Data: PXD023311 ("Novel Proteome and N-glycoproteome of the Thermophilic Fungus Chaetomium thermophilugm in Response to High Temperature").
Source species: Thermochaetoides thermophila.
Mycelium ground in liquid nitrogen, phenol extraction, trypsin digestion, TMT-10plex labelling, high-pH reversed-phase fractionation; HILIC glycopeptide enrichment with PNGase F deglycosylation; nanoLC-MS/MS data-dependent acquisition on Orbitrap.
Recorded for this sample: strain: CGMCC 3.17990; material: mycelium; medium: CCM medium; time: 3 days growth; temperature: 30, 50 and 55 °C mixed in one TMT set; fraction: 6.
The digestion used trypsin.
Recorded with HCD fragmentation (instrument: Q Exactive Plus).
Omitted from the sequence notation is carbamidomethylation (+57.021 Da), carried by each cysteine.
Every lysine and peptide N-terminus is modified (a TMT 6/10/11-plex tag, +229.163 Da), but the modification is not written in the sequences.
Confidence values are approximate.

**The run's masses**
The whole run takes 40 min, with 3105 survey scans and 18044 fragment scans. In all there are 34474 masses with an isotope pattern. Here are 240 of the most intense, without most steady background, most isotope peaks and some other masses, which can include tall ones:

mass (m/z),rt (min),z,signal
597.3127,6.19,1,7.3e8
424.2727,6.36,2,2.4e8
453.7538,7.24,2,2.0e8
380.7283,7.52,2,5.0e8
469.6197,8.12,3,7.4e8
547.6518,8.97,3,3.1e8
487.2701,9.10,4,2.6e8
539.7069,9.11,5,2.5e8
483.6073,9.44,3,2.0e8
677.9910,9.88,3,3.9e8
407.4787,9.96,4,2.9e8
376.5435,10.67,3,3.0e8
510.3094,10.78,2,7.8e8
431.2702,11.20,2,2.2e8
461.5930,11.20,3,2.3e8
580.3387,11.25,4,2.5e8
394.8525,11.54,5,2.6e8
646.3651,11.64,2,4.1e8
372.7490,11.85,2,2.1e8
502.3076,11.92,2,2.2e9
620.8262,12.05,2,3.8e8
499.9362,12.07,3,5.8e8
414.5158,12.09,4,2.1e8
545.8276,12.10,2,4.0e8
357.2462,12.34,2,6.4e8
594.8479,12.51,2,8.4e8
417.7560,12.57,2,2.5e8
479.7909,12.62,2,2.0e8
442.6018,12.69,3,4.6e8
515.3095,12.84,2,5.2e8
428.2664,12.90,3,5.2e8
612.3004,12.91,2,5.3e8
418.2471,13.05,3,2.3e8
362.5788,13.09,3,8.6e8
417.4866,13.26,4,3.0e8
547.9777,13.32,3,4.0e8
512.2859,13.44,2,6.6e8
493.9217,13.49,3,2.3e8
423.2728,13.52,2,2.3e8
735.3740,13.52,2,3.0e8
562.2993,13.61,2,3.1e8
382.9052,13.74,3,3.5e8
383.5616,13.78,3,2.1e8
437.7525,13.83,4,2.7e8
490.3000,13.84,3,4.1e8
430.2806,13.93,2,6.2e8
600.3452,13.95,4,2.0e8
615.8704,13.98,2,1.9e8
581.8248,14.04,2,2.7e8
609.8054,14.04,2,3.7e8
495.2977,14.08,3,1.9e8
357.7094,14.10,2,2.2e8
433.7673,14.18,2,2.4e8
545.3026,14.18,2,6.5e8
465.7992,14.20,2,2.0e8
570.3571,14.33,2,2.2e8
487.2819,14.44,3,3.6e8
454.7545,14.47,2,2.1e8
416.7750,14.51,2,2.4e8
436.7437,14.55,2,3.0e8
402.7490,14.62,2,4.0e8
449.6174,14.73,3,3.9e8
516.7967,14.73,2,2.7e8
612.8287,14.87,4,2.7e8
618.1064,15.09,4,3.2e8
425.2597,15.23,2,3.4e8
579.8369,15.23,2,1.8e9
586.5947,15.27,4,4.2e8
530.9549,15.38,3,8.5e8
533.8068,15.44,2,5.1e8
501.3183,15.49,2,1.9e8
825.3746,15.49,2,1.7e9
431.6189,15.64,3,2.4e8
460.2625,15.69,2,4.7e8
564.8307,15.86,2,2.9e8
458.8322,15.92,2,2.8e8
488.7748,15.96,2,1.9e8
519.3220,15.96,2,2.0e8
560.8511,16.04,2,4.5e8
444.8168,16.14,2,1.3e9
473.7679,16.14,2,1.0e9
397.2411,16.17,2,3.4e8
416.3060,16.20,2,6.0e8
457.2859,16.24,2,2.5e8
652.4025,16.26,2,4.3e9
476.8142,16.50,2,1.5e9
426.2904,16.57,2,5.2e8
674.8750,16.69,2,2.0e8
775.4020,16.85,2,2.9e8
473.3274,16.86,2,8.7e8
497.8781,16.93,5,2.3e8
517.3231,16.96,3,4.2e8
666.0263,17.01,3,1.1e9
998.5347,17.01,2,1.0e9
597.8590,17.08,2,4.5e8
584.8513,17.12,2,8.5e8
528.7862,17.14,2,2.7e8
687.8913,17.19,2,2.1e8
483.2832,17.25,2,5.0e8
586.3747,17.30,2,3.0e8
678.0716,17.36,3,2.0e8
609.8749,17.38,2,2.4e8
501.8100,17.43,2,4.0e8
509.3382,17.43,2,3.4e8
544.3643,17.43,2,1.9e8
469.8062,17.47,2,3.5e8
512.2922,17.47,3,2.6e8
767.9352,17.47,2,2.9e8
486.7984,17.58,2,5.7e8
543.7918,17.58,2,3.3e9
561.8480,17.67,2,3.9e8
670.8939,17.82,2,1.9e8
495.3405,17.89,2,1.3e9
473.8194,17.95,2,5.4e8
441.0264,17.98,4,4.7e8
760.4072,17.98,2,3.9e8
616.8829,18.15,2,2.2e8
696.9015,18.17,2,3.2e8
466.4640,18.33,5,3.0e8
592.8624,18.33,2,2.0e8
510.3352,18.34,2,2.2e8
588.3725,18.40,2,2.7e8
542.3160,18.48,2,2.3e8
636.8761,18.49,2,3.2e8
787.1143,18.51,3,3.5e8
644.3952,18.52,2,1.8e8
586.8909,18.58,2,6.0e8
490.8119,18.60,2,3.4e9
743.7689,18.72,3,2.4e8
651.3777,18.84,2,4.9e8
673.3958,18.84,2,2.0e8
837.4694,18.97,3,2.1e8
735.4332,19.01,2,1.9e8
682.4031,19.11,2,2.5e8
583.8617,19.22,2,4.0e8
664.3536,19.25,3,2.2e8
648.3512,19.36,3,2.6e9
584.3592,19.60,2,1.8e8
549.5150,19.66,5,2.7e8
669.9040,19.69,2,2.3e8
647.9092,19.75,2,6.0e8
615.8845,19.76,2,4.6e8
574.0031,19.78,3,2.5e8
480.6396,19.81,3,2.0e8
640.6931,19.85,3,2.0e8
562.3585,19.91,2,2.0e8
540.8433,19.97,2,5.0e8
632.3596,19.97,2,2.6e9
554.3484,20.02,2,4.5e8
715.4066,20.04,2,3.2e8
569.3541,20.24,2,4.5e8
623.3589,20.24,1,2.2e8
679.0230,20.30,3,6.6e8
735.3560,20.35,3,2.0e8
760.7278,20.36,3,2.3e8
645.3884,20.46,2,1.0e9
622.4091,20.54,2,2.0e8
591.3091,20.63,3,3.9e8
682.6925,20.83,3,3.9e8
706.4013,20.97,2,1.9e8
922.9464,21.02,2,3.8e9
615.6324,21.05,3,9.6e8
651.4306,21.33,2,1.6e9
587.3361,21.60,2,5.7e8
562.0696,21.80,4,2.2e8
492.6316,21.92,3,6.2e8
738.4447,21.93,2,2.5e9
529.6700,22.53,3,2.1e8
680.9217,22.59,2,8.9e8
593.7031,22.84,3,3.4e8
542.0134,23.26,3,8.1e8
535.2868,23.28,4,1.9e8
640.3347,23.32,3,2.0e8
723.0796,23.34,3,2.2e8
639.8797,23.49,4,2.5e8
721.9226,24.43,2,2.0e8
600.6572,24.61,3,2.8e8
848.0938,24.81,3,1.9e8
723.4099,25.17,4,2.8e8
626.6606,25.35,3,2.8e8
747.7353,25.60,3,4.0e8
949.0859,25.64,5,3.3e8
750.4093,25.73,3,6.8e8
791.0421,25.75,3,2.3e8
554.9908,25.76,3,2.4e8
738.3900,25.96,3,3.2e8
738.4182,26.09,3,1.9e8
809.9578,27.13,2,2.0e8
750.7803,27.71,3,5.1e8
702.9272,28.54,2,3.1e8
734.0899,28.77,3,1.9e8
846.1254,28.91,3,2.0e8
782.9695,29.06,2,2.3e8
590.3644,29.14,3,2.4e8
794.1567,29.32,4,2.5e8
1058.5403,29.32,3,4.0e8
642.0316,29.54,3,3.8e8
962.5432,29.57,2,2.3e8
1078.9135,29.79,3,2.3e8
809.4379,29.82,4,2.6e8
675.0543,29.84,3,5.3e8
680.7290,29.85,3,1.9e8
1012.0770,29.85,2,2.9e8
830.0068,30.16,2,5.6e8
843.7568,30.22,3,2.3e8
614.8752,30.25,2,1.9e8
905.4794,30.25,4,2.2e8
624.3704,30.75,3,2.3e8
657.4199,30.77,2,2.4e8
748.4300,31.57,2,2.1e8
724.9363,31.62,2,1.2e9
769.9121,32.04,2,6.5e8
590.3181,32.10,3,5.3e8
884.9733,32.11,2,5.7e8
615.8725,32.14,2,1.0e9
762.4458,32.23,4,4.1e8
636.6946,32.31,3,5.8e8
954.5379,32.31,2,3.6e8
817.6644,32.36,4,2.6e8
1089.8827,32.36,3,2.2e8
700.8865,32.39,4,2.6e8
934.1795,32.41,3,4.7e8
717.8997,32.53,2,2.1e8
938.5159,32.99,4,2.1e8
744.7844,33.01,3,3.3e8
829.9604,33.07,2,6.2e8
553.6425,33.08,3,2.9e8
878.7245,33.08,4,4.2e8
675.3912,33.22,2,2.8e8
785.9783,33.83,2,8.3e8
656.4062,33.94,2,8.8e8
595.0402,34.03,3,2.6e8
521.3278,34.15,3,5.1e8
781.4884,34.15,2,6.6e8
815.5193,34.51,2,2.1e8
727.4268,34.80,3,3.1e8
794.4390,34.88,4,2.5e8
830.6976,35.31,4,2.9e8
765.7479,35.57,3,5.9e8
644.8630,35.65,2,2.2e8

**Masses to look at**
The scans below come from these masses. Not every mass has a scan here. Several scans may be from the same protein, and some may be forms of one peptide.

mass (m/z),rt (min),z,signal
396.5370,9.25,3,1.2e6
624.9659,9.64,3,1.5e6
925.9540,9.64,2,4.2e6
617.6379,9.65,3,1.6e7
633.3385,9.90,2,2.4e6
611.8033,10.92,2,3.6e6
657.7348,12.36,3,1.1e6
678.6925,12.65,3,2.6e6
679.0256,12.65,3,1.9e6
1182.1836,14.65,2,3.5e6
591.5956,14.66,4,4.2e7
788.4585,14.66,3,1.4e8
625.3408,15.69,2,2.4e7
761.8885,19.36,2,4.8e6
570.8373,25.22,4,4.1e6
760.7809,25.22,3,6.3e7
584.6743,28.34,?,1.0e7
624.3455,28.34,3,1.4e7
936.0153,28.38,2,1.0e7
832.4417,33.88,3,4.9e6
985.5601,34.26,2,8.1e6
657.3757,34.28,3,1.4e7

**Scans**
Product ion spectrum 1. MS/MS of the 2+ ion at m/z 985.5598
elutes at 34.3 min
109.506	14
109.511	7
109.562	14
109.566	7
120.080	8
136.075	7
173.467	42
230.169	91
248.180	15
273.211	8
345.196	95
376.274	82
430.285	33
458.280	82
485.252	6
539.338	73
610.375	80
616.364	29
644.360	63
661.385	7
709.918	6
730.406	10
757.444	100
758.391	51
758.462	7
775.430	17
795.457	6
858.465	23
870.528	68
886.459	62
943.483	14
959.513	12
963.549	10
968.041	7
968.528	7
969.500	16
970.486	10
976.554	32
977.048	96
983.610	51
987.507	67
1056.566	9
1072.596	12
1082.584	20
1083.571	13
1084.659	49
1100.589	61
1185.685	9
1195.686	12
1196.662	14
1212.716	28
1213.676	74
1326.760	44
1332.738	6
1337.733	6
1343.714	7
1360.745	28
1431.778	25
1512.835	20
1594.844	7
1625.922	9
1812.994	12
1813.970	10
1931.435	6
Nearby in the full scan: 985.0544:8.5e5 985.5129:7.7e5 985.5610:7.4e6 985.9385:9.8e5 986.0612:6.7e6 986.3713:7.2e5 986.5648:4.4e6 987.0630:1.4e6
Annotated peaks:
m/z 376.27: y1 +K
m/z 539.34: y2 +Y
m/z 610.38: y3 +A
m/z 757.44: y4 +F
m/z 870.53: y5 +L
m/z 983.61: y6 +L
m/z 1084.66: y7 +T
m/z 1212.72: y8 +Q
m/z 1326.76: y9 +N
m/z 1512.84: y10 +W
m/z 1625.92: y11 +L
m/z 345.20: b1 +D
m/z 458.28: b2 +L
m/z 644.36: b3 +W
m/z 886.46: b5 +NQ
m/z 987.51: b6 +T
m/z 1100.59: b7 +L
m/z 1213.68: b8 +L
m/z 1360.75: b9 +F
m/z 1431.78: b10 +A
m/z 1594.84: b11 +Y
m/z 969.50: b6-18
m/z 970.49: b6-17
m/z 1082.58: b7-18
m/z 1083.57: b7-17
m/z 1343.71: b9-17
m/z 430.29: a2
m/z 616.36: a3
m/z 858.47: a5
m/z 959.51: a6
m/z 1072.60: a7
m/z 1185.69: a8
m/z 976.55: prec-18^2
m/z 977.05: prec-17^2
m/z 120.08: immonium F
m/z 136.08: immonium Y
m/z 230.17: cleaved tag
Best candidate: DLWNQTLLFAYK
Est. probability: 99%

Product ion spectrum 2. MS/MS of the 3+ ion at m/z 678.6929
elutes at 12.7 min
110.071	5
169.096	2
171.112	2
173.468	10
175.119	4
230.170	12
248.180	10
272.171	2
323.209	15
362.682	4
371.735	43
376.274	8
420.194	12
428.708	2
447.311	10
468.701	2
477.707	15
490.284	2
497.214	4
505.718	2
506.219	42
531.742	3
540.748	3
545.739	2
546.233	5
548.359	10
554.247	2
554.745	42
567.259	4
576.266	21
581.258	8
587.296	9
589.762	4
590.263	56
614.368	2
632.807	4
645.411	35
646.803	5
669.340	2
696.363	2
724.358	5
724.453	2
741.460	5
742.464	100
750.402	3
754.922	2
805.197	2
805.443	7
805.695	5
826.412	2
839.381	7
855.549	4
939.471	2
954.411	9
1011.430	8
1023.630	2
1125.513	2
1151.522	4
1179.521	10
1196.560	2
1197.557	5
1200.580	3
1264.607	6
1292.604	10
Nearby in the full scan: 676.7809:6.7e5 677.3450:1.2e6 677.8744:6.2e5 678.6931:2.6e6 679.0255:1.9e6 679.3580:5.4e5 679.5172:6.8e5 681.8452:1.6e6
Annotated peaks:
m/z 376.27: y1 +K
m/z 447.31: y2 +A
m/z 548.36: y3 +T
m/z 645.41: y4 +P
m/z 323.21: y4^2
m/z 742.46: y5 +P
m/z 371.74: y5^2
m/z 855.55: y6 +L
m/z 1023.63: y8 +PA
m/z 587.30: b4
m/z 724.36: b5 +H
m/z 362.68: b5^2
m/z 839.38: b6 +D
m/z 420.19: b6^2
m/z 954.41: b7 +D
m/z 477.71: b7^2
m/z 1011.43: b8 +G
m/z 506.22: b8^2
m/z 554.75: b9^2 +P
m/z 1179.52: b10 +A
m/z 590.26: b10^2
m/z 1292.60: b11 +L
m/z 646.80: b11^2
m/z 724.45: y5-18
m/z 468.70: b7-18^2
m/z 497.21: b8-18^2
m/z 545.74: b9-18^2
m/z 546.23: b9-17^2
m/z 581.26: b10-18^2
m/z 696.36: a5
m/z 1151.52: a10
m/z 1264.61: a11
m/z 169.10: internal PA
m/z 110.07: immonium H
m/z 230.17: cleaved tag
Best candidate: DGANHDDGPALPPTAK
Est. probability: 99%

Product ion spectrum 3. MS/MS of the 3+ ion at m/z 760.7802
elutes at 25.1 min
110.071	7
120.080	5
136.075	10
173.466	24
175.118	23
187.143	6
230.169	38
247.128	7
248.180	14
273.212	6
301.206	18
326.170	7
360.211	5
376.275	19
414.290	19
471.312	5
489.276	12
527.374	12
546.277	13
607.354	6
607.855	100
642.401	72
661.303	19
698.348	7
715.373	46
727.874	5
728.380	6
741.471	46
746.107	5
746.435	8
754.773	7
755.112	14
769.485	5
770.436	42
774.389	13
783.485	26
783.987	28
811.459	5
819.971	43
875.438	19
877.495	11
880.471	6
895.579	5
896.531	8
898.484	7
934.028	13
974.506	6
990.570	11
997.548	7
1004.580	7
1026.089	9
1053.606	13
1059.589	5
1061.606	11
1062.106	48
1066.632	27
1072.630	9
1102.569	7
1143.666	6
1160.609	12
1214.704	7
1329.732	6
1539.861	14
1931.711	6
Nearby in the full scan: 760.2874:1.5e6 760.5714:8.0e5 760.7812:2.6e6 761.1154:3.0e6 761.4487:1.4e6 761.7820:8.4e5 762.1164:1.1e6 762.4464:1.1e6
Annotated peaks:
m/z 175.12: y1 +R
m/z 489.28: y5
m/z 715.37: y7 +PE
m/z 1072.63: y8 +K
m/z 1143.67: y9 +A
m/z 1214.70: y10 +A
m/z 607.86: y10^2
m/z 1329.73: y11 +D
m/z 1539.86: y13 +PL
m/z 770.44: y13^2
m/z 819.97: y14^2 +V
m/z 934.03: y16^2 +ID
m/z 990.57: y17^2 +L
m/z 301.21: b1 +A
m/z 414.29: b2 +L
m/z 527.37: b3 +I
m/z 642.40: b4 +D
m/z 741.47: b5 +V
m/z 1066.63: b8 +PLD
m/z 783.49: b11^2 +AAK
m/z 896.53: b13^2 +PE
m/z 1053.61: b17^2
m/z 698.35: y7-17
m/z 811.46: y14-17^2
m/z 273.21: a1
m/z 754.77: prec-18^3
m/z 755.11: prec-17^3
m/z 326.17: internal PLD
m/z 230.17: cleaved tag
m/z 783.99: b11^2 iso1
Best candidate: ALIDVPLDAAKPETGGVR
Est. probability: 99%

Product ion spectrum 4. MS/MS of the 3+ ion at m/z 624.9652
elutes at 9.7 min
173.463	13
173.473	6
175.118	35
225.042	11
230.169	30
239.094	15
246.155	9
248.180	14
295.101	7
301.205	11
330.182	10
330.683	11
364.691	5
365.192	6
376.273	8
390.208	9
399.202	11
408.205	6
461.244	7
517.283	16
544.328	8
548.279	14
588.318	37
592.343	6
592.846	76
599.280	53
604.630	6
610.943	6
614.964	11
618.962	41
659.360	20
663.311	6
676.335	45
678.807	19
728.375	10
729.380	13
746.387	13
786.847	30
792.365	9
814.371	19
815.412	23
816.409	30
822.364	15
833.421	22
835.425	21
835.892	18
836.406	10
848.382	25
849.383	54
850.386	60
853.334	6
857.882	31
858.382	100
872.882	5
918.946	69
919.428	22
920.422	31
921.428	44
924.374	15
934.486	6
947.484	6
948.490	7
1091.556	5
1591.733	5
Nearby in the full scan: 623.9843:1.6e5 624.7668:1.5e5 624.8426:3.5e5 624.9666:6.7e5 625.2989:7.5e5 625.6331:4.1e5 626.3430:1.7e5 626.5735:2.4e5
Annotated peaks: none made
Best candidate: no reliable match

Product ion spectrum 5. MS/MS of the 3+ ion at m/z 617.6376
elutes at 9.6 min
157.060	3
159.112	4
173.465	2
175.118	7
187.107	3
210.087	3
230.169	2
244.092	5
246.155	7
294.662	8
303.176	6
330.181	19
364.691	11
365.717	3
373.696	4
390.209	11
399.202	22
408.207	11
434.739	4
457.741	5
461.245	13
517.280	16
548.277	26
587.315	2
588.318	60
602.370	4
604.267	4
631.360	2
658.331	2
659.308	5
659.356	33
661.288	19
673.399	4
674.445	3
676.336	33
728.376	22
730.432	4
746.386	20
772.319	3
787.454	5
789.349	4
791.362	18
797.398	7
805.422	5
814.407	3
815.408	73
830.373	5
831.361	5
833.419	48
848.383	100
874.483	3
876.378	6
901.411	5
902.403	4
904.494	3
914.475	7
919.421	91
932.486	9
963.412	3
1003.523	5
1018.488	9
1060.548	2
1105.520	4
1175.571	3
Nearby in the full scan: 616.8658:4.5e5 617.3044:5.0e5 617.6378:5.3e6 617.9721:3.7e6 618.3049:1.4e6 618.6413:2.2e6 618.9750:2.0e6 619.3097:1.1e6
Annotated peaks:
m/z 175.12: y1 +R
m/z 246.16: y2 +A
m/z 303.18: y3 +G
m/z 390.21: y4 +S
m/z 461.25: y5 +A
m/z 548.28: y6 +S
m/z 676.34: y7 +Q
m/z 791.36: y8 +D
m/z 848.38: y9 +G
m/z 919.42: y10 +A
m/z 1018.49: y11 +V
m/z 1105.52: y12 +S
m/z 517.28: b3 +ASE
m/z 588.32: b4 +A
m/z 659.36: b5 +A
m/z 746.39: b6 +S
m/z 833.42: b7 +S
m/z 932.49: b8 +V
m/z 1003.52: b9 +A
m/z 1060.55: b10 +G
m/z 1175.57: b11 +D
m/z 658.33: y7-18
m/z 659.31: y7-17
m/z 830.37: y9-18
m/z 831.36: y9-17
m/z 901.41: y10-18
m/z 902.40: y10-17
m/z 728.38: b6-18
m/z 815.41: b7-18
m/z 914.48: b8-18
m/z 631.36: a5
m/z 805.42: a7
m/z 904.49: a8
m/z 159.11: internal SV-28
m/z 187.11: internal SV
m/z 244.09: internal DQ
m/z 230.17: cleaved tag
Best candidate: ASEAASSVAGDQSASGAR
Est. probability: 99%

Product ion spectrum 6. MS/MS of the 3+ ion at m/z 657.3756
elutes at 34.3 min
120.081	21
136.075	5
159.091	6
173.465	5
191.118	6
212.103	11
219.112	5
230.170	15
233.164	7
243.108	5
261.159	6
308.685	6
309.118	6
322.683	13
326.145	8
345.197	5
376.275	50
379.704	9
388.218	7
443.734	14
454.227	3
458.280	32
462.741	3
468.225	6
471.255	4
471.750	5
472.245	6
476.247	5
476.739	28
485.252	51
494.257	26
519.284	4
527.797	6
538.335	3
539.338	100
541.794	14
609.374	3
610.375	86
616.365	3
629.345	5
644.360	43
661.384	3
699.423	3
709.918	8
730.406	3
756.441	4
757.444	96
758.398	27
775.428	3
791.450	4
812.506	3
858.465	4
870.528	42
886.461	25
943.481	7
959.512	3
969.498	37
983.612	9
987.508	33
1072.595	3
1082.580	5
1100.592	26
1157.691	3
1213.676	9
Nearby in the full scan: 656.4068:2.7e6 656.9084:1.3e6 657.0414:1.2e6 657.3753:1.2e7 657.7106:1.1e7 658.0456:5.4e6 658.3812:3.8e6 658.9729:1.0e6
Same neutral mass as scan 1, at another charge and at about the same time. Recurring here: scan 1's b7, b8, y1, y2, y3, y4, y5 and y6.
Annotated peaks:
m/z 376.28: y1 +K
m/z 539.34: y2 +Y
m/z 610.38: y3 +A
m/z 757.44: y4 +F
m/z 870.53: y5 +L
m/z 983.61: y6 +L
m/z 345.20: b1 +D
m/z 458.28: b2 +L
m/z 644.36: b3 +W
m/z 758.40: b4 +N
m/z 886.46: b5 +Q
m/z 987.51: b6 +T
m/z 1100.59: b7 +L
m/z 1213.68: b8 +L
m/z 969.50: b6-18
m/z 1082.58: b7-18
m/z 616.37: a3
m/z 730.41: a4
m/z 858.47: a5
m/z 959.51: a6
m/z 1072.60: a7
m/z 191.12: internal FA-28
m/z 219.11: internal FA
m/z 233.16: internal LF-28
m/z 243.11: internal NQ
m/z 261.16: internal LF
m/z 120.08: immonium F
m/z 136.08: immonium Y
m/z 159.09: immonium W
m/z 230.17: cleaved tag
Best candidate: DLWNQTLLFAYK
Est. probability: 99%

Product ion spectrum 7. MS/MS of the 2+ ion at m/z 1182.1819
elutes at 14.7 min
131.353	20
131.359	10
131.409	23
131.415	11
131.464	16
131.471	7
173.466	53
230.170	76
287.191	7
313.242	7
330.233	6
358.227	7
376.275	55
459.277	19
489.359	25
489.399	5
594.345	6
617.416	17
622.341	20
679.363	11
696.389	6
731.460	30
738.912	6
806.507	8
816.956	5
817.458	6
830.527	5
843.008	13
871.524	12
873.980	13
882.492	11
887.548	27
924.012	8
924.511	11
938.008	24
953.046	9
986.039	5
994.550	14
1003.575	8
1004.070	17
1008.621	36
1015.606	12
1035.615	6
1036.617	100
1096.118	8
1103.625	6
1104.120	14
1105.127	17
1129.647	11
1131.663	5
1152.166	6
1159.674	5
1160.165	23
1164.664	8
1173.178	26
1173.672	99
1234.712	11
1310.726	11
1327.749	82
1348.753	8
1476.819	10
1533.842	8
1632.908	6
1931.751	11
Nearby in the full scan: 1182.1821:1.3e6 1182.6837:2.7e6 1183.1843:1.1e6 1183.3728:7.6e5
Annotated peaks:
m/z 376.28: y1 +K
m/z 489.36: y2 +L
m/z 617.42: y3 +Q
m/z 731.46: y4 +N
m/z 830.53: y5 +V
m/z 887.55: y6 +G
m/z 1015.61: y7 +Q
m/z 1129.65: y8 +N
m/z 1327.75: y10 +PT
m/z 843.01: y11^2 +K
m/z 871.52: y12^2 +G
m/z 953.05: y13^2 +Y
m/z 1003.58: y14^2 +T
m/z 287.19: b1 +G
m/z 358.23: b2 +A
m/z 459.28: b3 +T
m/z 622.34: b4 +Y
m/z 679.36: b5 +G
m/z 1036.62: b6 +K
m/z 1234.71: b8 +PT
m/z 1348.75: b9 +N
m/z 1476.82: b10 +Q
m/z 738.91: b10^2
m/z 1533.84: b11 +G
m/z 1632.91: b12 +V
m/z 816.96: b12^2
m/z 873.98: b13^2 +N
m/z 938.01: b14^2 +Q
m/z 994.55: b15^2 +L
m/z 1310.73: y10-17
m/z 986.04: b15-17^2
m/z 330.23: a2
m/z 594.35: a4
m/z 1008.62: a6
m/z 1173.18: prec-18^2
m/z 1173.67: prec-17^2
m/z 230.17: cleaved tag
m/z 817.46: b12^2 iso1
m/z 1004.07: y14^2 iso1
Best candidate: GATYGKPTNQGVNQLK
Est. probability: 99%

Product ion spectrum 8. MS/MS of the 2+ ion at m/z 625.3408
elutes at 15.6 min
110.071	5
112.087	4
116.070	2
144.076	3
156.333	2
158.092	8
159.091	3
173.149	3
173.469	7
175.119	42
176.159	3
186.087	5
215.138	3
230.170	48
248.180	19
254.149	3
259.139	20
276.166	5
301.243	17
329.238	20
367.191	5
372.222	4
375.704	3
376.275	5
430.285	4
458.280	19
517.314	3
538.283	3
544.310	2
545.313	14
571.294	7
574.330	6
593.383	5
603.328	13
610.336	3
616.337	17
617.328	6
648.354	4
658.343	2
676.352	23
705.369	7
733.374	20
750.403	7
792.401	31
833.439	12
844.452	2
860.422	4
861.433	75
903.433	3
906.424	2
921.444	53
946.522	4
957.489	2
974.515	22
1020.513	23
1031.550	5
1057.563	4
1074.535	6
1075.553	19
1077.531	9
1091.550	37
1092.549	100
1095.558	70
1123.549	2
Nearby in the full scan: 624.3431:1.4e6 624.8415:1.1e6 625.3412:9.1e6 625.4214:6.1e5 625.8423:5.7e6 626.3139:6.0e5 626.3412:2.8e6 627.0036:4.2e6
Annotated peaks:
m/z 175.12: y1 +R
m/z 276.17: y2 +T
m/z 574.33: y5 +GQI
m/z 705.37: y6 +M
m/z 792.40: y7 +S
m/z 921.44: y8 +E
m/z 329.24: b1 +V
m/z 458.28: b2 +E
m/z 545.31: b3 +S
m/z 676.35: b4 +M
m/z 733.37: b5 +G
m/z 861.43: b6 +Q
m/z 974.52: b7 +I
m/z 158.09: y1-17
m/z 259.14: y2-17
m/z 372.22: y3-17
m/z 903.43: y8-18
m/z 658.34: b4-18
m/z 957.49: b7-17
m/z 301.24: a1
m/z 430.29: a2
m/z 648.35: a4
m/z 833.44: a6
m/z 946.52: a7
m/z 616.34: prec-18^2
m/z 186.09: internal GQ
m/z 215.14: internal IT
m/z 112.09: immonium R-17
m/z 230.17: cleaved tag
Best candidate: VESMGQITR
Est. probability: 99%

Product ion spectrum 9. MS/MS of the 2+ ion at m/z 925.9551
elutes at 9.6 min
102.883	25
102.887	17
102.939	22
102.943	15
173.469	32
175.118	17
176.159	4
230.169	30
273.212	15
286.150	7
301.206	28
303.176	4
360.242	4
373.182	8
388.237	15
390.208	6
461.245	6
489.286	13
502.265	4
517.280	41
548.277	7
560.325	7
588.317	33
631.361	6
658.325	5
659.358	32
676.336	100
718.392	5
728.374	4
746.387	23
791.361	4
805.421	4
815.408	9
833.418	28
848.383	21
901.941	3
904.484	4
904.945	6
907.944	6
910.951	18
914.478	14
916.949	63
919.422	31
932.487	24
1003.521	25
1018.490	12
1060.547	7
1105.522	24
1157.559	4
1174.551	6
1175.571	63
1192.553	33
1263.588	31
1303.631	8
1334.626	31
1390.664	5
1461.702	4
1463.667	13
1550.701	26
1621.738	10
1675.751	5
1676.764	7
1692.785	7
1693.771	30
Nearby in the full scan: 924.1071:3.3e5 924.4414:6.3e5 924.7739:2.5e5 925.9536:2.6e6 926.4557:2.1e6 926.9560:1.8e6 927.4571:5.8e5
The same neutral mass as scan 5, in a different charge state and at about the same time. The peaks in common include that scan's y5, y6, y7, y8, y9, y10, y11 and y12.
Annotated peaks:
m/z 175.12: y1 +R
m/z 303.18: y3 +GA
m/z 390.21: y4 +S
m/z 461.25: y5 +A
m/z 548.28: y6 +S
m/z 676.34: y7 +Q
m/z 791.36: y8 +D
m/z 848.38: y9 +G
m/z 919.42: y10 +A
m/z 1018.49: y11 +V
m/z 1105.52: y12 +S
m/z 1192.55: y13 +S
m/z 1263.59: y14 +A
m/z 1334.63: y15 +A
m/z 1463.67: y16 +E
m/z 1550.70: y17 +S
m/z 301.21: b1 +A
m/z 388.24: b2 +S
m/z 517.28: b3 +E
m/z 588.32: b4 +A
m/z 659.36: b5 +A
m/z 746.39: b6 +S
m/z 833.42: b7 +S
m/z 932.49: b8 +V
m/z 1003.52: b9 +A
m/z 1060.55: b10 +G
m/z 1175.57: b11 +D
m/z 1303.63: b12 +Q
m/z 1390.66: b13 +S
m/z 1461.70: b14 +A
m/z 286.15: y3-17
m/z 373.18: y4-17
m/z 658.33: y7-18
m/z 1174.55: y13-18
m/z 728.37: b6-18
m/z 815.41: b7-18
m/z 914.48: b8-18
m/z 1157.56: b11-18
m/z 273.21: a1
m/z 360.24: a2
m/z 489.29: a3
m/z 560.33: a4
m/z 631.36: a5
m/z 718.39: a6
m/z 805.42: a7
m/z 916.95: prec-18^2
m/z 230.17: cleaved tag
Best candidate: ASEAASSVAGDQSASGAR
Est. probability: 99%

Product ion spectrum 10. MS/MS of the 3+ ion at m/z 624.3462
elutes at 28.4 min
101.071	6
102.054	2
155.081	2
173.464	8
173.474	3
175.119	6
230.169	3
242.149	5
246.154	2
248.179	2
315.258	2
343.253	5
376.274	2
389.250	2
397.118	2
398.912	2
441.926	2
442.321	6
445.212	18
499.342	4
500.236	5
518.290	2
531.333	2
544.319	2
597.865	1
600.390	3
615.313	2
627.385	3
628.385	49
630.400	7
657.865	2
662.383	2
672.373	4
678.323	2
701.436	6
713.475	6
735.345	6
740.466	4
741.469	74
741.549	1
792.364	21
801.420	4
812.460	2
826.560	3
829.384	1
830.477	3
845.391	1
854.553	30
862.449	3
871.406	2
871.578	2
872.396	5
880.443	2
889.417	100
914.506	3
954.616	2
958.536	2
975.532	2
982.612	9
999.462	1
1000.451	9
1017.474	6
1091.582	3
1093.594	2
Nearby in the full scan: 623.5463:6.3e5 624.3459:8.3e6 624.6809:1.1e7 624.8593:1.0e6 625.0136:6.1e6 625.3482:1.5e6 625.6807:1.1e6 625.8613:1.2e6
Annotated peaks:
m/z 175.12: y1 +R
m/z 389.25: y3 +TL
m/z 518.29: y4 +E
m/z 678.32: y5 +C
m/z 735.35: y6 +G
m/z 792.36: y7 +G
m/z 889.42: y8 +P
m/z 445.21: y8^2
m/z 1017.47: y9 +Q
m/z 343.25: b1 +I
m/z 442.32: b2 +V
m/z 499.34: b3 +G
m/z 628.39: b4 +E
m/z 741.47: b5 +L
m/z 854.55: b6 +L
m/z 982.61: b7 +Q
m/z 871.41: y8-18
m/z 872.40: y8-17
m/z 999.46: y9-18
m/z 1000.45: y9-17
m/z 500.24: y9-18^2
m/z 315.26: a1
m/z 600.39: a4
m/z 713.48: a5
m/z 826.56: a6
m/z 954.62: a7
m/z 155.08: internal PG
m/z 242.15: internal LQ
m/z 101.07: immonium Q
m/z 102.05: immonium E
m/z 230.17: cleaved tag
Best candidate: IVGELLQPGGCETLR
Est. probability: 99%

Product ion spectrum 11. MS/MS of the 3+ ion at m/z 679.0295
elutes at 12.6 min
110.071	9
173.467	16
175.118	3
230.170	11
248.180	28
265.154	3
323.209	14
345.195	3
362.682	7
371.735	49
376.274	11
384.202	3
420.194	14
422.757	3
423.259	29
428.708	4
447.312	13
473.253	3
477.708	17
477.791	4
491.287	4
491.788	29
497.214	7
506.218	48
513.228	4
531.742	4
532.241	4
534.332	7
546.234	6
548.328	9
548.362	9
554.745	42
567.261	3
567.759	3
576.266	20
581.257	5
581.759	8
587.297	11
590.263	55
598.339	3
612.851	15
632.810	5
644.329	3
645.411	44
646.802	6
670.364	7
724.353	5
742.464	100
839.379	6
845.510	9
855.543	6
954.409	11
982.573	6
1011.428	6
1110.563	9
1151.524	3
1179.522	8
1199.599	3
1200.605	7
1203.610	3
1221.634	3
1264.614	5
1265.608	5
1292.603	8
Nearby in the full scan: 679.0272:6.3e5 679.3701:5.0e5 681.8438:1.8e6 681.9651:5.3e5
Annotated peaks:
m/z 376.27: y1 +K
m/z 447.31: y2 +A
m/z 548.36: y3 +T
m/z 645.41: y4 +P
m/z 323.21: y4^2
m/z 742.46: y5 +P
m/z 371.74: y5^2
m/z 855.54: y6 +L
m/z 345.20: b1 +D
m/z 473.25: b3 +GA
m/z 587.30: b4 +N
m/z 724.35: b5 +H
m/z 362.68: b5^2
m/z 839.38: b6 +D
m/z 420.19: b6^2
m/z 954.41: b7 +D
m/z 477.71: b7^2
m/z 1011.43: b8 +G
m/z 506.22: b8^2
m/z 554.75: b9^2 +P
m/z 1179.52: b10 +A
m/z 590.26: b10^2
m/z 1292.60: b11 +L
m/z 646.80: b11^2
m/z 497.21: b8-18^2
m/z 546.23: b9-17^2
m/z 581.26: b10-18^2
m/z 1151.52: a10
m/z 1264.61: a11
m/z 110.07: immonium H
m/z 230.17: cleaved tag
m/z 581.76: b10-18^2 iso1
m/z 1265.61: a11 iso1
Best candidate: DGANHDDGPALPPTAK via the M+1 peak
Est. probability: 99%

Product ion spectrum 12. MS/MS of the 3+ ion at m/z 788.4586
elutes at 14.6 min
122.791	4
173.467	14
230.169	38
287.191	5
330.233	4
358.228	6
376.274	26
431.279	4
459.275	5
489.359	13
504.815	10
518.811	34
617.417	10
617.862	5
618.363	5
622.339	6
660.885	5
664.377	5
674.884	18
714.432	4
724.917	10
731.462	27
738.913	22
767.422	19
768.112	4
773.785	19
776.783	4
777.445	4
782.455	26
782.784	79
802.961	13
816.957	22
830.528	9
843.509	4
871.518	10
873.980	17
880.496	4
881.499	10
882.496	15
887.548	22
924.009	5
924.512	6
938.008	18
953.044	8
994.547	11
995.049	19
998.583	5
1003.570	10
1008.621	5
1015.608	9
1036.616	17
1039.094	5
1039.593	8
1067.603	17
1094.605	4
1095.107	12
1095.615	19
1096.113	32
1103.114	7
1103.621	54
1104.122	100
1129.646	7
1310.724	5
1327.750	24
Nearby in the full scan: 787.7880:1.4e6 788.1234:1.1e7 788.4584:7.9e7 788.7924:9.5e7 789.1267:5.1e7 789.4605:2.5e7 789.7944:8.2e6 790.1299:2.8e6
Same neutral mass as scan 7, in a different charge state and at about the same time. Shared peaks include that scan's y5, y6, y7, y8, y10, y12^2, y13^2 and y14^2.
Annotated peaks:
m/z 376.27: y1 +K
m/z 489.36: y2 +L
m/z 617.42: y3 +Q
m/z 731.46: y4 +N
m/z 830.53: y5 +V
m/z 887.55: y6 +G
m/z 1015.61: y7 +Q
m/z 1129.65: y8 +N
m/z 1327.75: y10 +PT
m/z 664.38: y10^2
m/z 871.52: y12^2 +GK
m/z 953.04: y13^2 +Y
m/z 1003.57: y14^2 +T
m/z 1039.09: y15^2 +A
m/z 287.19: b1 +G
m/z 358.23: b2 +A
m/z 459.28: b3 +T
m/z 622.34: b4 +Y
m/z 1036.62: b6 +GK
m/z 518.81: b6^2
m/z 617.86: b8^2 +PT
m/z 674.88: b9^2 +N
m/z 738.91: b10^2 +Q
m/z 767.42: b11^2 +G
m/z 816.96: b12^2 +V
m/z 873.98: b13^2 +N
m/z 938.01: b14^2 +Q
m/z 994.55: b15^2 +L
m/z 714.43: y4-17
m/z 998.58: y7-17
m/z 1310.72: y10-17
m/z 330.23: a2
m/z 431.28: a3
m/z 1008.62: a6
m/z 782.46: prec-18^3
m/z 782.78: prec-17^3
m/z 230.17: cleaved tag
m/z 618.36: b8^2 iso1
m/z 995.05: b15^2 iso1
m/z 1039.59: y15^2 iso1
Best candidate: GATYGKPTNQGVNQLK
Est. probability: 99%

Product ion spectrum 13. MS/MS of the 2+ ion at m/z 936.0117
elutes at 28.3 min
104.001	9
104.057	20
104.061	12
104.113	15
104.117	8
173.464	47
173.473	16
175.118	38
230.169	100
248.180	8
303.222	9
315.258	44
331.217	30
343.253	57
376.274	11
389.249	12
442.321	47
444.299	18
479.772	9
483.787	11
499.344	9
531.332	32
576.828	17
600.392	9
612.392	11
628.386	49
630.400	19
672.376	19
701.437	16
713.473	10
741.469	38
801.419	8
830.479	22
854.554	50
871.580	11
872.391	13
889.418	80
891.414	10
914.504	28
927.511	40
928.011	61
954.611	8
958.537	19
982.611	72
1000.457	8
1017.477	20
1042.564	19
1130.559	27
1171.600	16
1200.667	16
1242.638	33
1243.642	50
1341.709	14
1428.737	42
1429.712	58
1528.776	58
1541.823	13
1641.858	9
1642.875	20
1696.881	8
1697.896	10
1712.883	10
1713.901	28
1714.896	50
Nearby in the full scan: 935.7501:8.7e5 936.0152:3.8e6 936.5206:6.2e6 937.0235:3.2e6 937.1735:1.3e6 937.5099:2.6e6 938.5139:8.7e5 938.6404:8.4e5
Same neutral mass as scan 10, at another charge and at about the same time. Recurring here: scan 10's b4, b5, b6, b7, y1, y3, y8 and y9.
Annotated peaks:
m/z 175.12: y1 +R
m/z 389.25: y3 +TL
m/z 889.42: y8
m/z 1017.48: y9 +Q
m/z 1130.56: y10 +L
m/z 1243.64: y11 +L
m/z 1429.71: y13 +GE
m/z 1528.78: y14 +V
m/z 343.25: b1 +I
m/z 442.32: b2 +V
m/z 499.34: b3 +G
m/z 628.39: b4 +E
m/z 741.47: b5 +L
m/z 854.55: b6 +L
m/z 982.61: b7 +Q
m/z 872.39: y8-17
m/z 1000.46: y9-17
m/z 315.26: a1
m/z 600.39: a4
m/z 713.47: a5
m/z 954.61: a7
m/z 230.17: cleaved tag
Best candidate: IVGELLQPGGCETLR
Est. probability: 99%

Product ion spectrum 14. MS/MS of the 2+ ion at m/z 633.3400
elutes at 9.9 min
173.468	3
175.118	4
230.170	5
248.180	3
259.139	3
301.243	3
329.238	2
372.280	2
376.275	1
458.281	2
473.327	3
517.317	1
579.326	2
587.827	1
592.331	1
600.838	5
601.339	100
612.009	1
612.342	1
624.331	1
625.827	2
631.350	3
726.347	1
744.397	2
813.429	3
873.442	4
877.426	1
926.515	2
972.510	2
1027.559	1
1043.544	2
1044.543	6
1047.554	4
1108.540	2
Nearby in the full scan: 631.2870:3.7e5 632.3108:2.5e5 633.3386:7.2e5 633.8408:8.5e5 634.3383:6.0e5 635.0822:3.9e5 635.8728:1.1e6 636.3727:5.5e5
Compared with scan 8, this peptide measures about 16.00 Da heavier. Recurring here: scan 8's b1, b2 and y1. Shifted by that mass: that scan's b6 to 877.43.
Annotated peaks:
m/z 175.12: y1 +R
m/z 329.24: b1 +V
m/z 458.28: b2 +E
m/z 877.43: b6
m/z 259.14: y2-17
m/z 744.40: y7-64
m/z 873.44: y8-64
m/z 813.43: b6-64
m/z 926.52: b7-64
m/z 1027.56: b8-64
m/z 301.24: a1
m/z 601.34: prec-64^2
m/z 624.33: prec-18^2
m/z 230.17: cleaved tag
Best candidate: VESM[Oxidation]GQITR
Est. probability: 90%

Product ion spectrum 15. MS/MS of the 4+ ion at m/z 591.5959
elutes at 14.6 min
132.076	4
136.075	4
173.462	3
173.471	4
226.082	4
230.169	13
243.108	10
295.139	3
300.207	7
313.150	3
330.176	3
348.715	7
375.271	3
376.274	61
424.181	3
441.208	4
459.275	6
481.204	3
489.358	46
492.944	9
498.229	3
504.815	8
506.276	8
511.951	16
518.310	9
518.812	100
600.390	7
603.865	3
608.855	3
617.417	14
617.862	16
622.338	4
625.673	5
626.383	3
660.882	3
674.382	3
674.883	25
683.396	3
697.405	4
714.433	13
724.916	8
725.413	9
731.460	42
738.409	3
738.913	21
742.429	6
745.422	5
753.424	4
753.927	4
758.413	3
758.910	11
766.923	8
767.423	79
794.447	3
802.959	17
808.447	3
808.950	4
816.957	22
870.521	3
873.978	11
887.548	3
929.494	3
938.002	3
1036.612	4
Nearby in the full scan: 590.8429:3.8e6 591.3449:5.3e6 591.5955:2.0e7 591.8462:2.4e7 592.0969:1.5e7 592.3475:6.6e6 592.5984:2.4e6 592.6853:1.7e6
Same neutral mass as scan 12, at another charge and at about the same time. The peaks in common include that scan's b12^2, b13^2, b14^2, y1, y2, y3, y4 and y6.
Annotated peaks:
m/z 376.27: y1 +K
m/z 489.36: y2 +L
m/z 617.42: y3 +Q
m/z 731.46: y4 +N
m/z 887.55: y6 +GV
m/z 459.28: b3 +GAT
m/z 622.34: b4 +Y
m/z 1036.61: b6 +GK
m/z 518.81: b6^2
m/z 617.86: b8^2 +PT
m/z 674.88: b9^2 +N
m/z 738.91: b10^2 +Q
m/z 767.42: b11^2 +G
m/z 816.96: b12^2 +V
m/z 873.98: b13^2 +N
m/z 938.00: b14^2 +Q
m/z 600.39: y3-17
m/z 714.43: y4-17
m/z 870.52: y6-17
m/z 608.86: b8-18^2
m/z 758.41: b11-18^2
m/z 758.91: b11-17^2
m/z 808.45: b12-17^2
m/z 929.49: b14-17^2
m/z 243.11: internal NQ
m/z 295.14: internal PTN-18
m/z 313.15: internal PTN
m/z 441.21: internal PTNQ
m/z 498.23: internal PTNQG
m/z 136.08: immonium Y
m/z 230.17: cleaved tag
m/z 808.95: b12-17^2 iso1
Best candidate: GATYGKPTNQGVNQLK
Est. probability: 99%

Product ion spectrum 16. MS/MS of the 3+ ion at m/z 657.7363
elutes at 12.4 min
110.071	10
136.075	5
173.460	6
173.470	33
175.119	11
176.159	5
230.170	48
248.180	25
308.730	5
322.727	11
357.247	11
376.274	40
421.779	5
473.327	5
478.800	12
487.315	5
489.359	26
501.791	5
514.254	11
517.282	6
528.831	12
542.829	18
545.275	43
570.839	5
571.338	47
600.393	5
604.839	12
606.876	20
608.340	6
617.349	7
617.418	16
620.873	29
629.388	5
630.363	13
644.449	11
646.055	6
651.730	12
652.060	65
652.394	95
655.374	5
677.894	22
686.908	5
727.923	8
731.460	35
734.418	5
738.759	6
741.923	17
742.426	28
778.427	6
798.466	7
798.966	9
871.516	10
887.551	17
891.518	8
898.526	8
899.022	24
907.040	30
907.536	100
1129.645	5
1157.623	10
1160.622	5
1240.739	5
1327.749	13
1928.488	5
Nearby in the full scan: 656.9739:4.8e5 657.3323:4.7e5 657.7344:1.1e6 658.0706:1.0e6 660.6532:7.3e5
Against scan 7, this peptide measures about 392.16 Da lighter. Recurring here: that scan's y1, y2, y3, y4, y6, y8 and y10. Moved by the same mass, divided by the ion's charge: scan 7's b6 to 644.45 (b2 here), b10^2 to 542.83 (b6^2 here), b12 to 1240.74 (b8 here), b12^2 to 620.87 (b8^2 here), b13^2 to 677.89 (b9^2 here).
Annotated peaks:
m/z 376.27: y1 +K
m/z 489.36: y2 +L
m/z 617.42: y3 +Q
m/z 731.46: y4 +N
m/z 887.55: y6 +GV
m/z 1129.65: y8 +NQ
m/z 1327.75: y10 +PT
m/z 644.45: b2 +GK
m/z 322.73: b2^2
m/z 421.78: b4^2 +PT
m/z 478.80: b5^2 +N
m/z 542.83: b6^2 +Q
m/z 571.34: b7^2 +G
m/z 1240.74: b8 +V
m/z 620.87: b8^2
m/z 677.89: b9^2 +N
m/z 741.92: b10^2 +Q
m/z 798.47: b11^2 +L
m/z 600.39: y3-17
m/z 655.37: y10-18^2
m/z 651.73: prec-18^3
m/z 652.06: prec-17^3
m/z 230.17: cleaved tag
m/z 652.39: prec-17^3 iso1
m/z 742.43: b10^2 iso1
m/z 798.97: b11^2 iso1
Best candidate: GKPTNQGVNQLK
Est. probability: 99%

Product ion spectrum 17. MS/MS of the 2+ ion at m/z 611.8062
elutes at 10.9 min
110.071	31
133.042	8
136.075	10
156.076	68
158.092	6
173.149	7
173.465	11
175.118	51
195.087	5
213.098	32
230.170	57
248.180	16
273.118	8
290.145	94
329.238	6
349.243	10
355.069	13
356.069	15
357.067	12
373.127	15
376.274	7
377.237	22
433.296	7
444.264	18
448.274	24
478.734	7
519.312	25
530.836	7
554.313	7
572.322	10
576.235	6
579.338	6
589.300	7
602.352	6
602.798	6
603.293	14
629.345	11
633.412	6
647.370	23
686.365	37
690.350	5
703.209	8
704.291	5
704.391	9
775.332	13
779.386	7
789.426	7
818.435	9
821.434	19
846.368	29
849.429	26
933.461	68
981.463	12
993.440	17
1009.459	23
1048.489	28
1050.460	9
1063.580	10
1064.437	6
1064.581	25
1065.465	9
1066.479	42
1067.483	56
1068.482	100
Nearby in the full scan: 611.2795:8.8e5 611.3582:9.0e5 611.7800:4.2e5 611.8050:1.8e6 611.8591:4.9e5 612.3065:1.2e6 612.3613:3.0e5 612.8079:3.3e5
Annotated peaks:
m/z 175.12: y1 +R
m/z 290.15: y2 +D
m/z 576.24: y5 +GND
m/z 704.29: y6 +Q
m/z 775.33: y7 +A
m/z 846.37: y8 +A
m/z 377.24: b1 +F
m/z 448.27: b2 +A
m/z 519.31: b3 +A
m/z 647.37: b4 +Q
m/z 704.39: b5 +G
m/z 818.44: b6 +N
m/z 933.46: b7 +D
m/z 1048.49: b8 +D
m/z 158.09: y1-17
m/z 273.12: y2-17
m/z 349.24: a1
m/z 602.80: prec-18^2
m/z 603.29: prec-17^2
m/z 230.17: cleaved tag
Best candidate: FAAQGNDDR
Est. probability: 90%

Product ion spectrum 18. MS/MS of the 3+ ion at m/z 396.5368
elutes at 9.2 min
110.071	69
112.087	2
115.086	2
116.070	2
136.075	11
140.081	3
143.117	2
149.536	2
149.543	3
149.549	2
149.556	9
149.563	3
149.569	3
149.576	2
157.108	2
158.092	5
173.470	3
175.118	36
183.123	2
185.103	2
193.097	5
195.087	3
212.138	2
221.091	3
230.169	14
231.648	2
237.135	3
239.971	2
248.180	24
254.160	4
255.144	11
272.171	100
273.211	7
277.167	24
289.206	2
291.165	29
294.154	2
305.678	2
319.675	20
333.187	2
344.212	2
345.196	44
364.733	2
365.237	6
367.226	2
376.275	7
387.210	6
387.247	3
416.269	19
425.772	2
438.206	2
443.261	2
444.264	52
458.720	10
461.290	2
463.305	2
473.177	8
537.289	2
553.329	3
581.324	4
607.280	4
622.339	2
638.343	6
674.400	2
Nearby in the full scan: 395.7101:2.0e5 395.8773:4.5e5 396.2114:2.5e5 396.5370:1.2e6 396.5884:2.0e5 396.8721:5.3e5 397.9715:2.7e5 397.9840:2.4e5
Annotated peaks:
m/z 175.12: y1 +R
m/z 272.17: y2 +P
m/z 607.28: y5 +GYD
m/z 345.20: b1 +D
m/z 444.26: b2 +V
m/z 581.32: b3 +H
m/z 291.17: b3^2
m/z 638.34: b4 +G
m/z 319.68: b4^2
m/z 458.72: b6^2 +YD
m/z 157.11: y1-18
m/z 158.09: y1-17
m/z 254.16: y2-18
m/z 255.14: y2-17
m/z 416.27: a2
m/z 553.33: a3
m/z 193.10: internal GY-28
m/z 195.09: internal HG
m/z 221.09: internal GY
m/z 237.14: internal VH
m/z 294.15: internal VHG
m/z 473.18: internal HGYD
m/z 110.07: immonium H
m/z 112.09: immonium R-17
m/z 136.08: immonium Y
m/z 230.17: cleaved tag
Best candidate: DVHGYDPR
Est. probability: 95%

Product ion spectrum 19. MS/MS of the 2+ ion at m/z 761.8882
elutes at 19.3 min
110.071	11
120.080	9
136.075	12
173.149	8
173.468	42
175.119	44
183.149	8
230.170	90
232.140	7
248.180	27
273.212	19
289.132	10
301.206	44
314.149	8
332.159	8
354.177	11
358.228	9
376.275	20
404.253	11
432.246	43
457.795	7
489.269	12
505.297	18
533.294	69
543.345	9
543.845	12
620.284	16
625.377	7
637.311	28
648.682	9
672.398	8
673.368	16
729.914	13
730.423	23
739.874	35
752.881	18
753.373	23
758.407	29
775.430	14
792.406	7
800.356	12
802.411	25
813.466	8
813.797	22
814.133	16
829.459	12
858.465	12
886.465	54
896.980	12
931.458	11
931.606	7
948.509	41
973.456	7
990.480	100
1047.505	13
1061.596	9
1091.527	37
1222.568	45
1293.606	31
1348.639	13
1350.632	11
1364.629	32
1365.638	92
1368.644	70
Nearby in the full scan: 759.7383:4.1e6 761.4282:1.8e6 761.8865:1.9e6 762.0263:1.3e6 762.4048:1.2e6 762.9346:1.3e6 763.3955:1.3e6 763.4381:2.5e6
Annotated peaks:
m/z 175.12: y1 +R
m/z 637.31: y5
m/z 990.48: y8 +PQQ
m/z 1091.53: y9 +T
m/z 1222.57: y10 +M
m/z 301.21: b1 +A
m/z 432.25: b2 +M
m/z 533.29: b3 +T
m/z 758.41: b5 +PQ
m/z 886.47: b6 +Q
m/z 289.13: y2-17
m/z 620.28: y5-17
m/z 973.46: y8-17
m/z 273.21: a1
m/z 404.25: a2
m/z 505.30: a3
m/z 858.47: a6
m/z 752.88: prec-18^2
m/z 753.37: prec-17^2
m/z 314.15: internal PSF-18
m/z 332.16: internal PSF
m/z 354.18: internal PQQ
m/z 120.08: immonium F
m/z 230.17: cleaved tag
Best candidate: AMTPQQPSFMR
Est. probability: 99%

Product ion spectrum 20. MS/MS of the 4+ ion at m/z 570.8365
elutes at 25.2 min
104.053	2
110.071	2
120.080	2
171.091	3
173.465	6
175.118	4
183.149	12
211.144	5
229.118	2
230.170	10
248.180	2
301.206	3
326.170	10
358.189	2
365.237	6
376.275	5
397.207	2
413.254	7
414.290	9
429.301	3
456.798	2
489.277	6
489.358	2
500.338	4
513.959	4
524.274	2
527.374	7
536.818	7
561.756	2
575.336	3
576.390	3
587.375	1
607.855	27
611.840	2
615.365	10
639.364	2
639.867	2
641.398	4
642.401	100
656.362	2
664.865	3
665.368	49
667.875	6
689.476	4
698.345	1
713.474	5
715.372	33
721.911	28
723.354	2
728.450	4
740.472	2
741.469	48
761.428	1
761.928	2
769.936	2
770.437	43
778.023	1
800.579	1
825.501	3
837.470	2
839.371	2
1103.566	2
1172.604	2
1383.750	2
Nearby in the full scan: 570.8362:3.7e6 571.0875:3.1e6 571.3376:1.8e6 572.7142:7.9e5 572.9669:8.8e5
Same neutral mass as scan 3, in a different charge state and at about the same time. Shared peaks include that scan's b3, b4, b5, y1, y5, y7, y10^2 and y13^2.
Annotated peaks:
m/z 175.12: y1 +R
m/z 489.28: y5
m/z 715.37: y7 +PE
m/z 358.19: y7^2
m/z 536.82: y8^2 +K
m/z 607.86: y10^2 +AA
m/z 665.37: y11^2 +D
m/z 721.91: y12^2 +L
m/z 770.44: y13^2 +P
m/z 513.96: y13^3
m/z 301.21: b1 +A
m/z 414.29: b2 +L
m/z 527.37: b3 +I
m/z 642.40: b4 +D
m/z 741.47: b5 +V
m/z 698.35: y7-17
m/z 656.36: y11-18^2
m/z 761.43: y13-18^2
m/z 761.93: y13-17^2
m/z 713.47: a5
m/z 183.15: internal PL-28
m/z 211.14: internal PL
m/z 229.12: internal ID
m/z 326.17: internal PLD
m/z 397.21: internal PLDA
m/z 429.30: internal AK
m/z 500.34: internal AAK
m/z 615.37: internal DAAK
m/z 825.50: internal PLDAAK
m/z 230.17: cleaved tag
Best candidate: ALIDVPLDAAKPETGGVR
Est. probability: 99%

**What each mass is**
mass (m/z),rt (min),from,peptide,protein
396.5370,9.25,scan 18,DVHGYDPR,General negative regulator of transcription subunit 4 (G0S8U0)
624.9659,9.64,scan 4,unknown,-
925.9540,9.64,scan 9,ASEAASSVAGDQSASGAR,General negative regulator of transcription subunit 4 (G0S8U0)
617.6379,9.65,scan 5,ASEAASSVAGDQSASGAR,General negative regulator of transcription subunit 4 (G0S8U0)
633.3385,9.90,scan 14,VESM[Oxidation]GQITR,Defective in cullin neddylation protein (G0SFU8)
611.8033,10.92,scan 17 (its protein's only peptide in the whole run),FAAQGNDDR,Mitochondrial thiamine pyrophosphate carrier 1 (G0SDU9) (rests on one peptide)
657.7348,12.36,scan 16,GKPTNQGVNQLK,Ribosomal protein L15 (G0RZ88)
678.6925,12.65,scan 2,DGANHDDGPALPPTAK,General negative regulator of transcription subunit 4 (G0S8U0)
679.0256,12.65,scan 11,DGANHDDGPALPPTAK via the M+1 peak,General negative regulator of transcription subunit 4 (G0S8U0)
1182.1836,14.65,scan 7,GATYGKPTNQGVNQLK,Ribosomal protein L15 (G0RZ88)
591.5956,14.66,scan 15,GATYGKPTNQGVNQLK,Ribosomal protein L15 (G0RZ88)
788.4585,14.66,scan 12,GATYGKPTNQGVNQLK,Ribosomal protein L15 (G0RZ88)
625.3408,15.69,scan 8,VESMGQITR,Defective in cullin neddylation protein (G0SFU8)
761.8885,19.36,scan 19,AMTPQQPSFMR,General negative regulator of transcription subunit 4 (G0S8U0)
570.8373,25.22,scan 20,ALIDVPLDAAKPETGGVR,Squalene monooxygenase (G0S5A1)
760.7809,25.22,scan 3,ALIDVPLDAAKPETGGVR,Squalene monooxygenase (G0S5A1)
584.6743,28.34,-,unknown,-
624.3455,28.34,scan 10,IVGELLQPGGCETLR,Squalene monooxygenase (G0S5A1)
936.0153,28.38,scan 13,IVGELLQPGGCETLR,Squalene monooxygenase (G0S5A1)
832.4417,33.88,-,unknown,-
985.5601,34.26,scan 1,DLWNQTLLFAYK,Defective in cullin neddylation protein (G0SFU8)
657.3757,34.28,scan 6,DLWNQTLLFAYK,Defective in cullin neddylation protein (G0SFU8)

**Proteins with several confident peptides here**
- Scans 1, 6, 8 and 14: 2 peptides of Defective in cullin neddylation protein (CTHT_0072200, G0SFU8, Chaetomium thermophilum). These scans cover residues 91-99 and 236-247 of its 289 residues.
- Scans 2, 5, 9, 11, 18 and 19: 4 peptides of General negative regulator of transcription subunit 4 (CTHT_0043390, G0S8U0, Chaetomium thermophilum). These scans cover residues 288-303, 422-439, 467-474 and 516-526 of its 1709 residues.
- Scans 3, 10, 13 and 20: 2 peptides of Squalene monooxygenase (CTHT_0032780, G0S5A1, Chaetomium thermophilum). These scans cover residues 62-76 and 261-278 of its 499 residues.
- Scans 7, 12, 15 and 16: 2 peptides of Ribosomal protein L15 (CTHT_0002100, G0RZ88, Chaetomium thermophilum). These scans cover residues 78-93 of its 203 residues.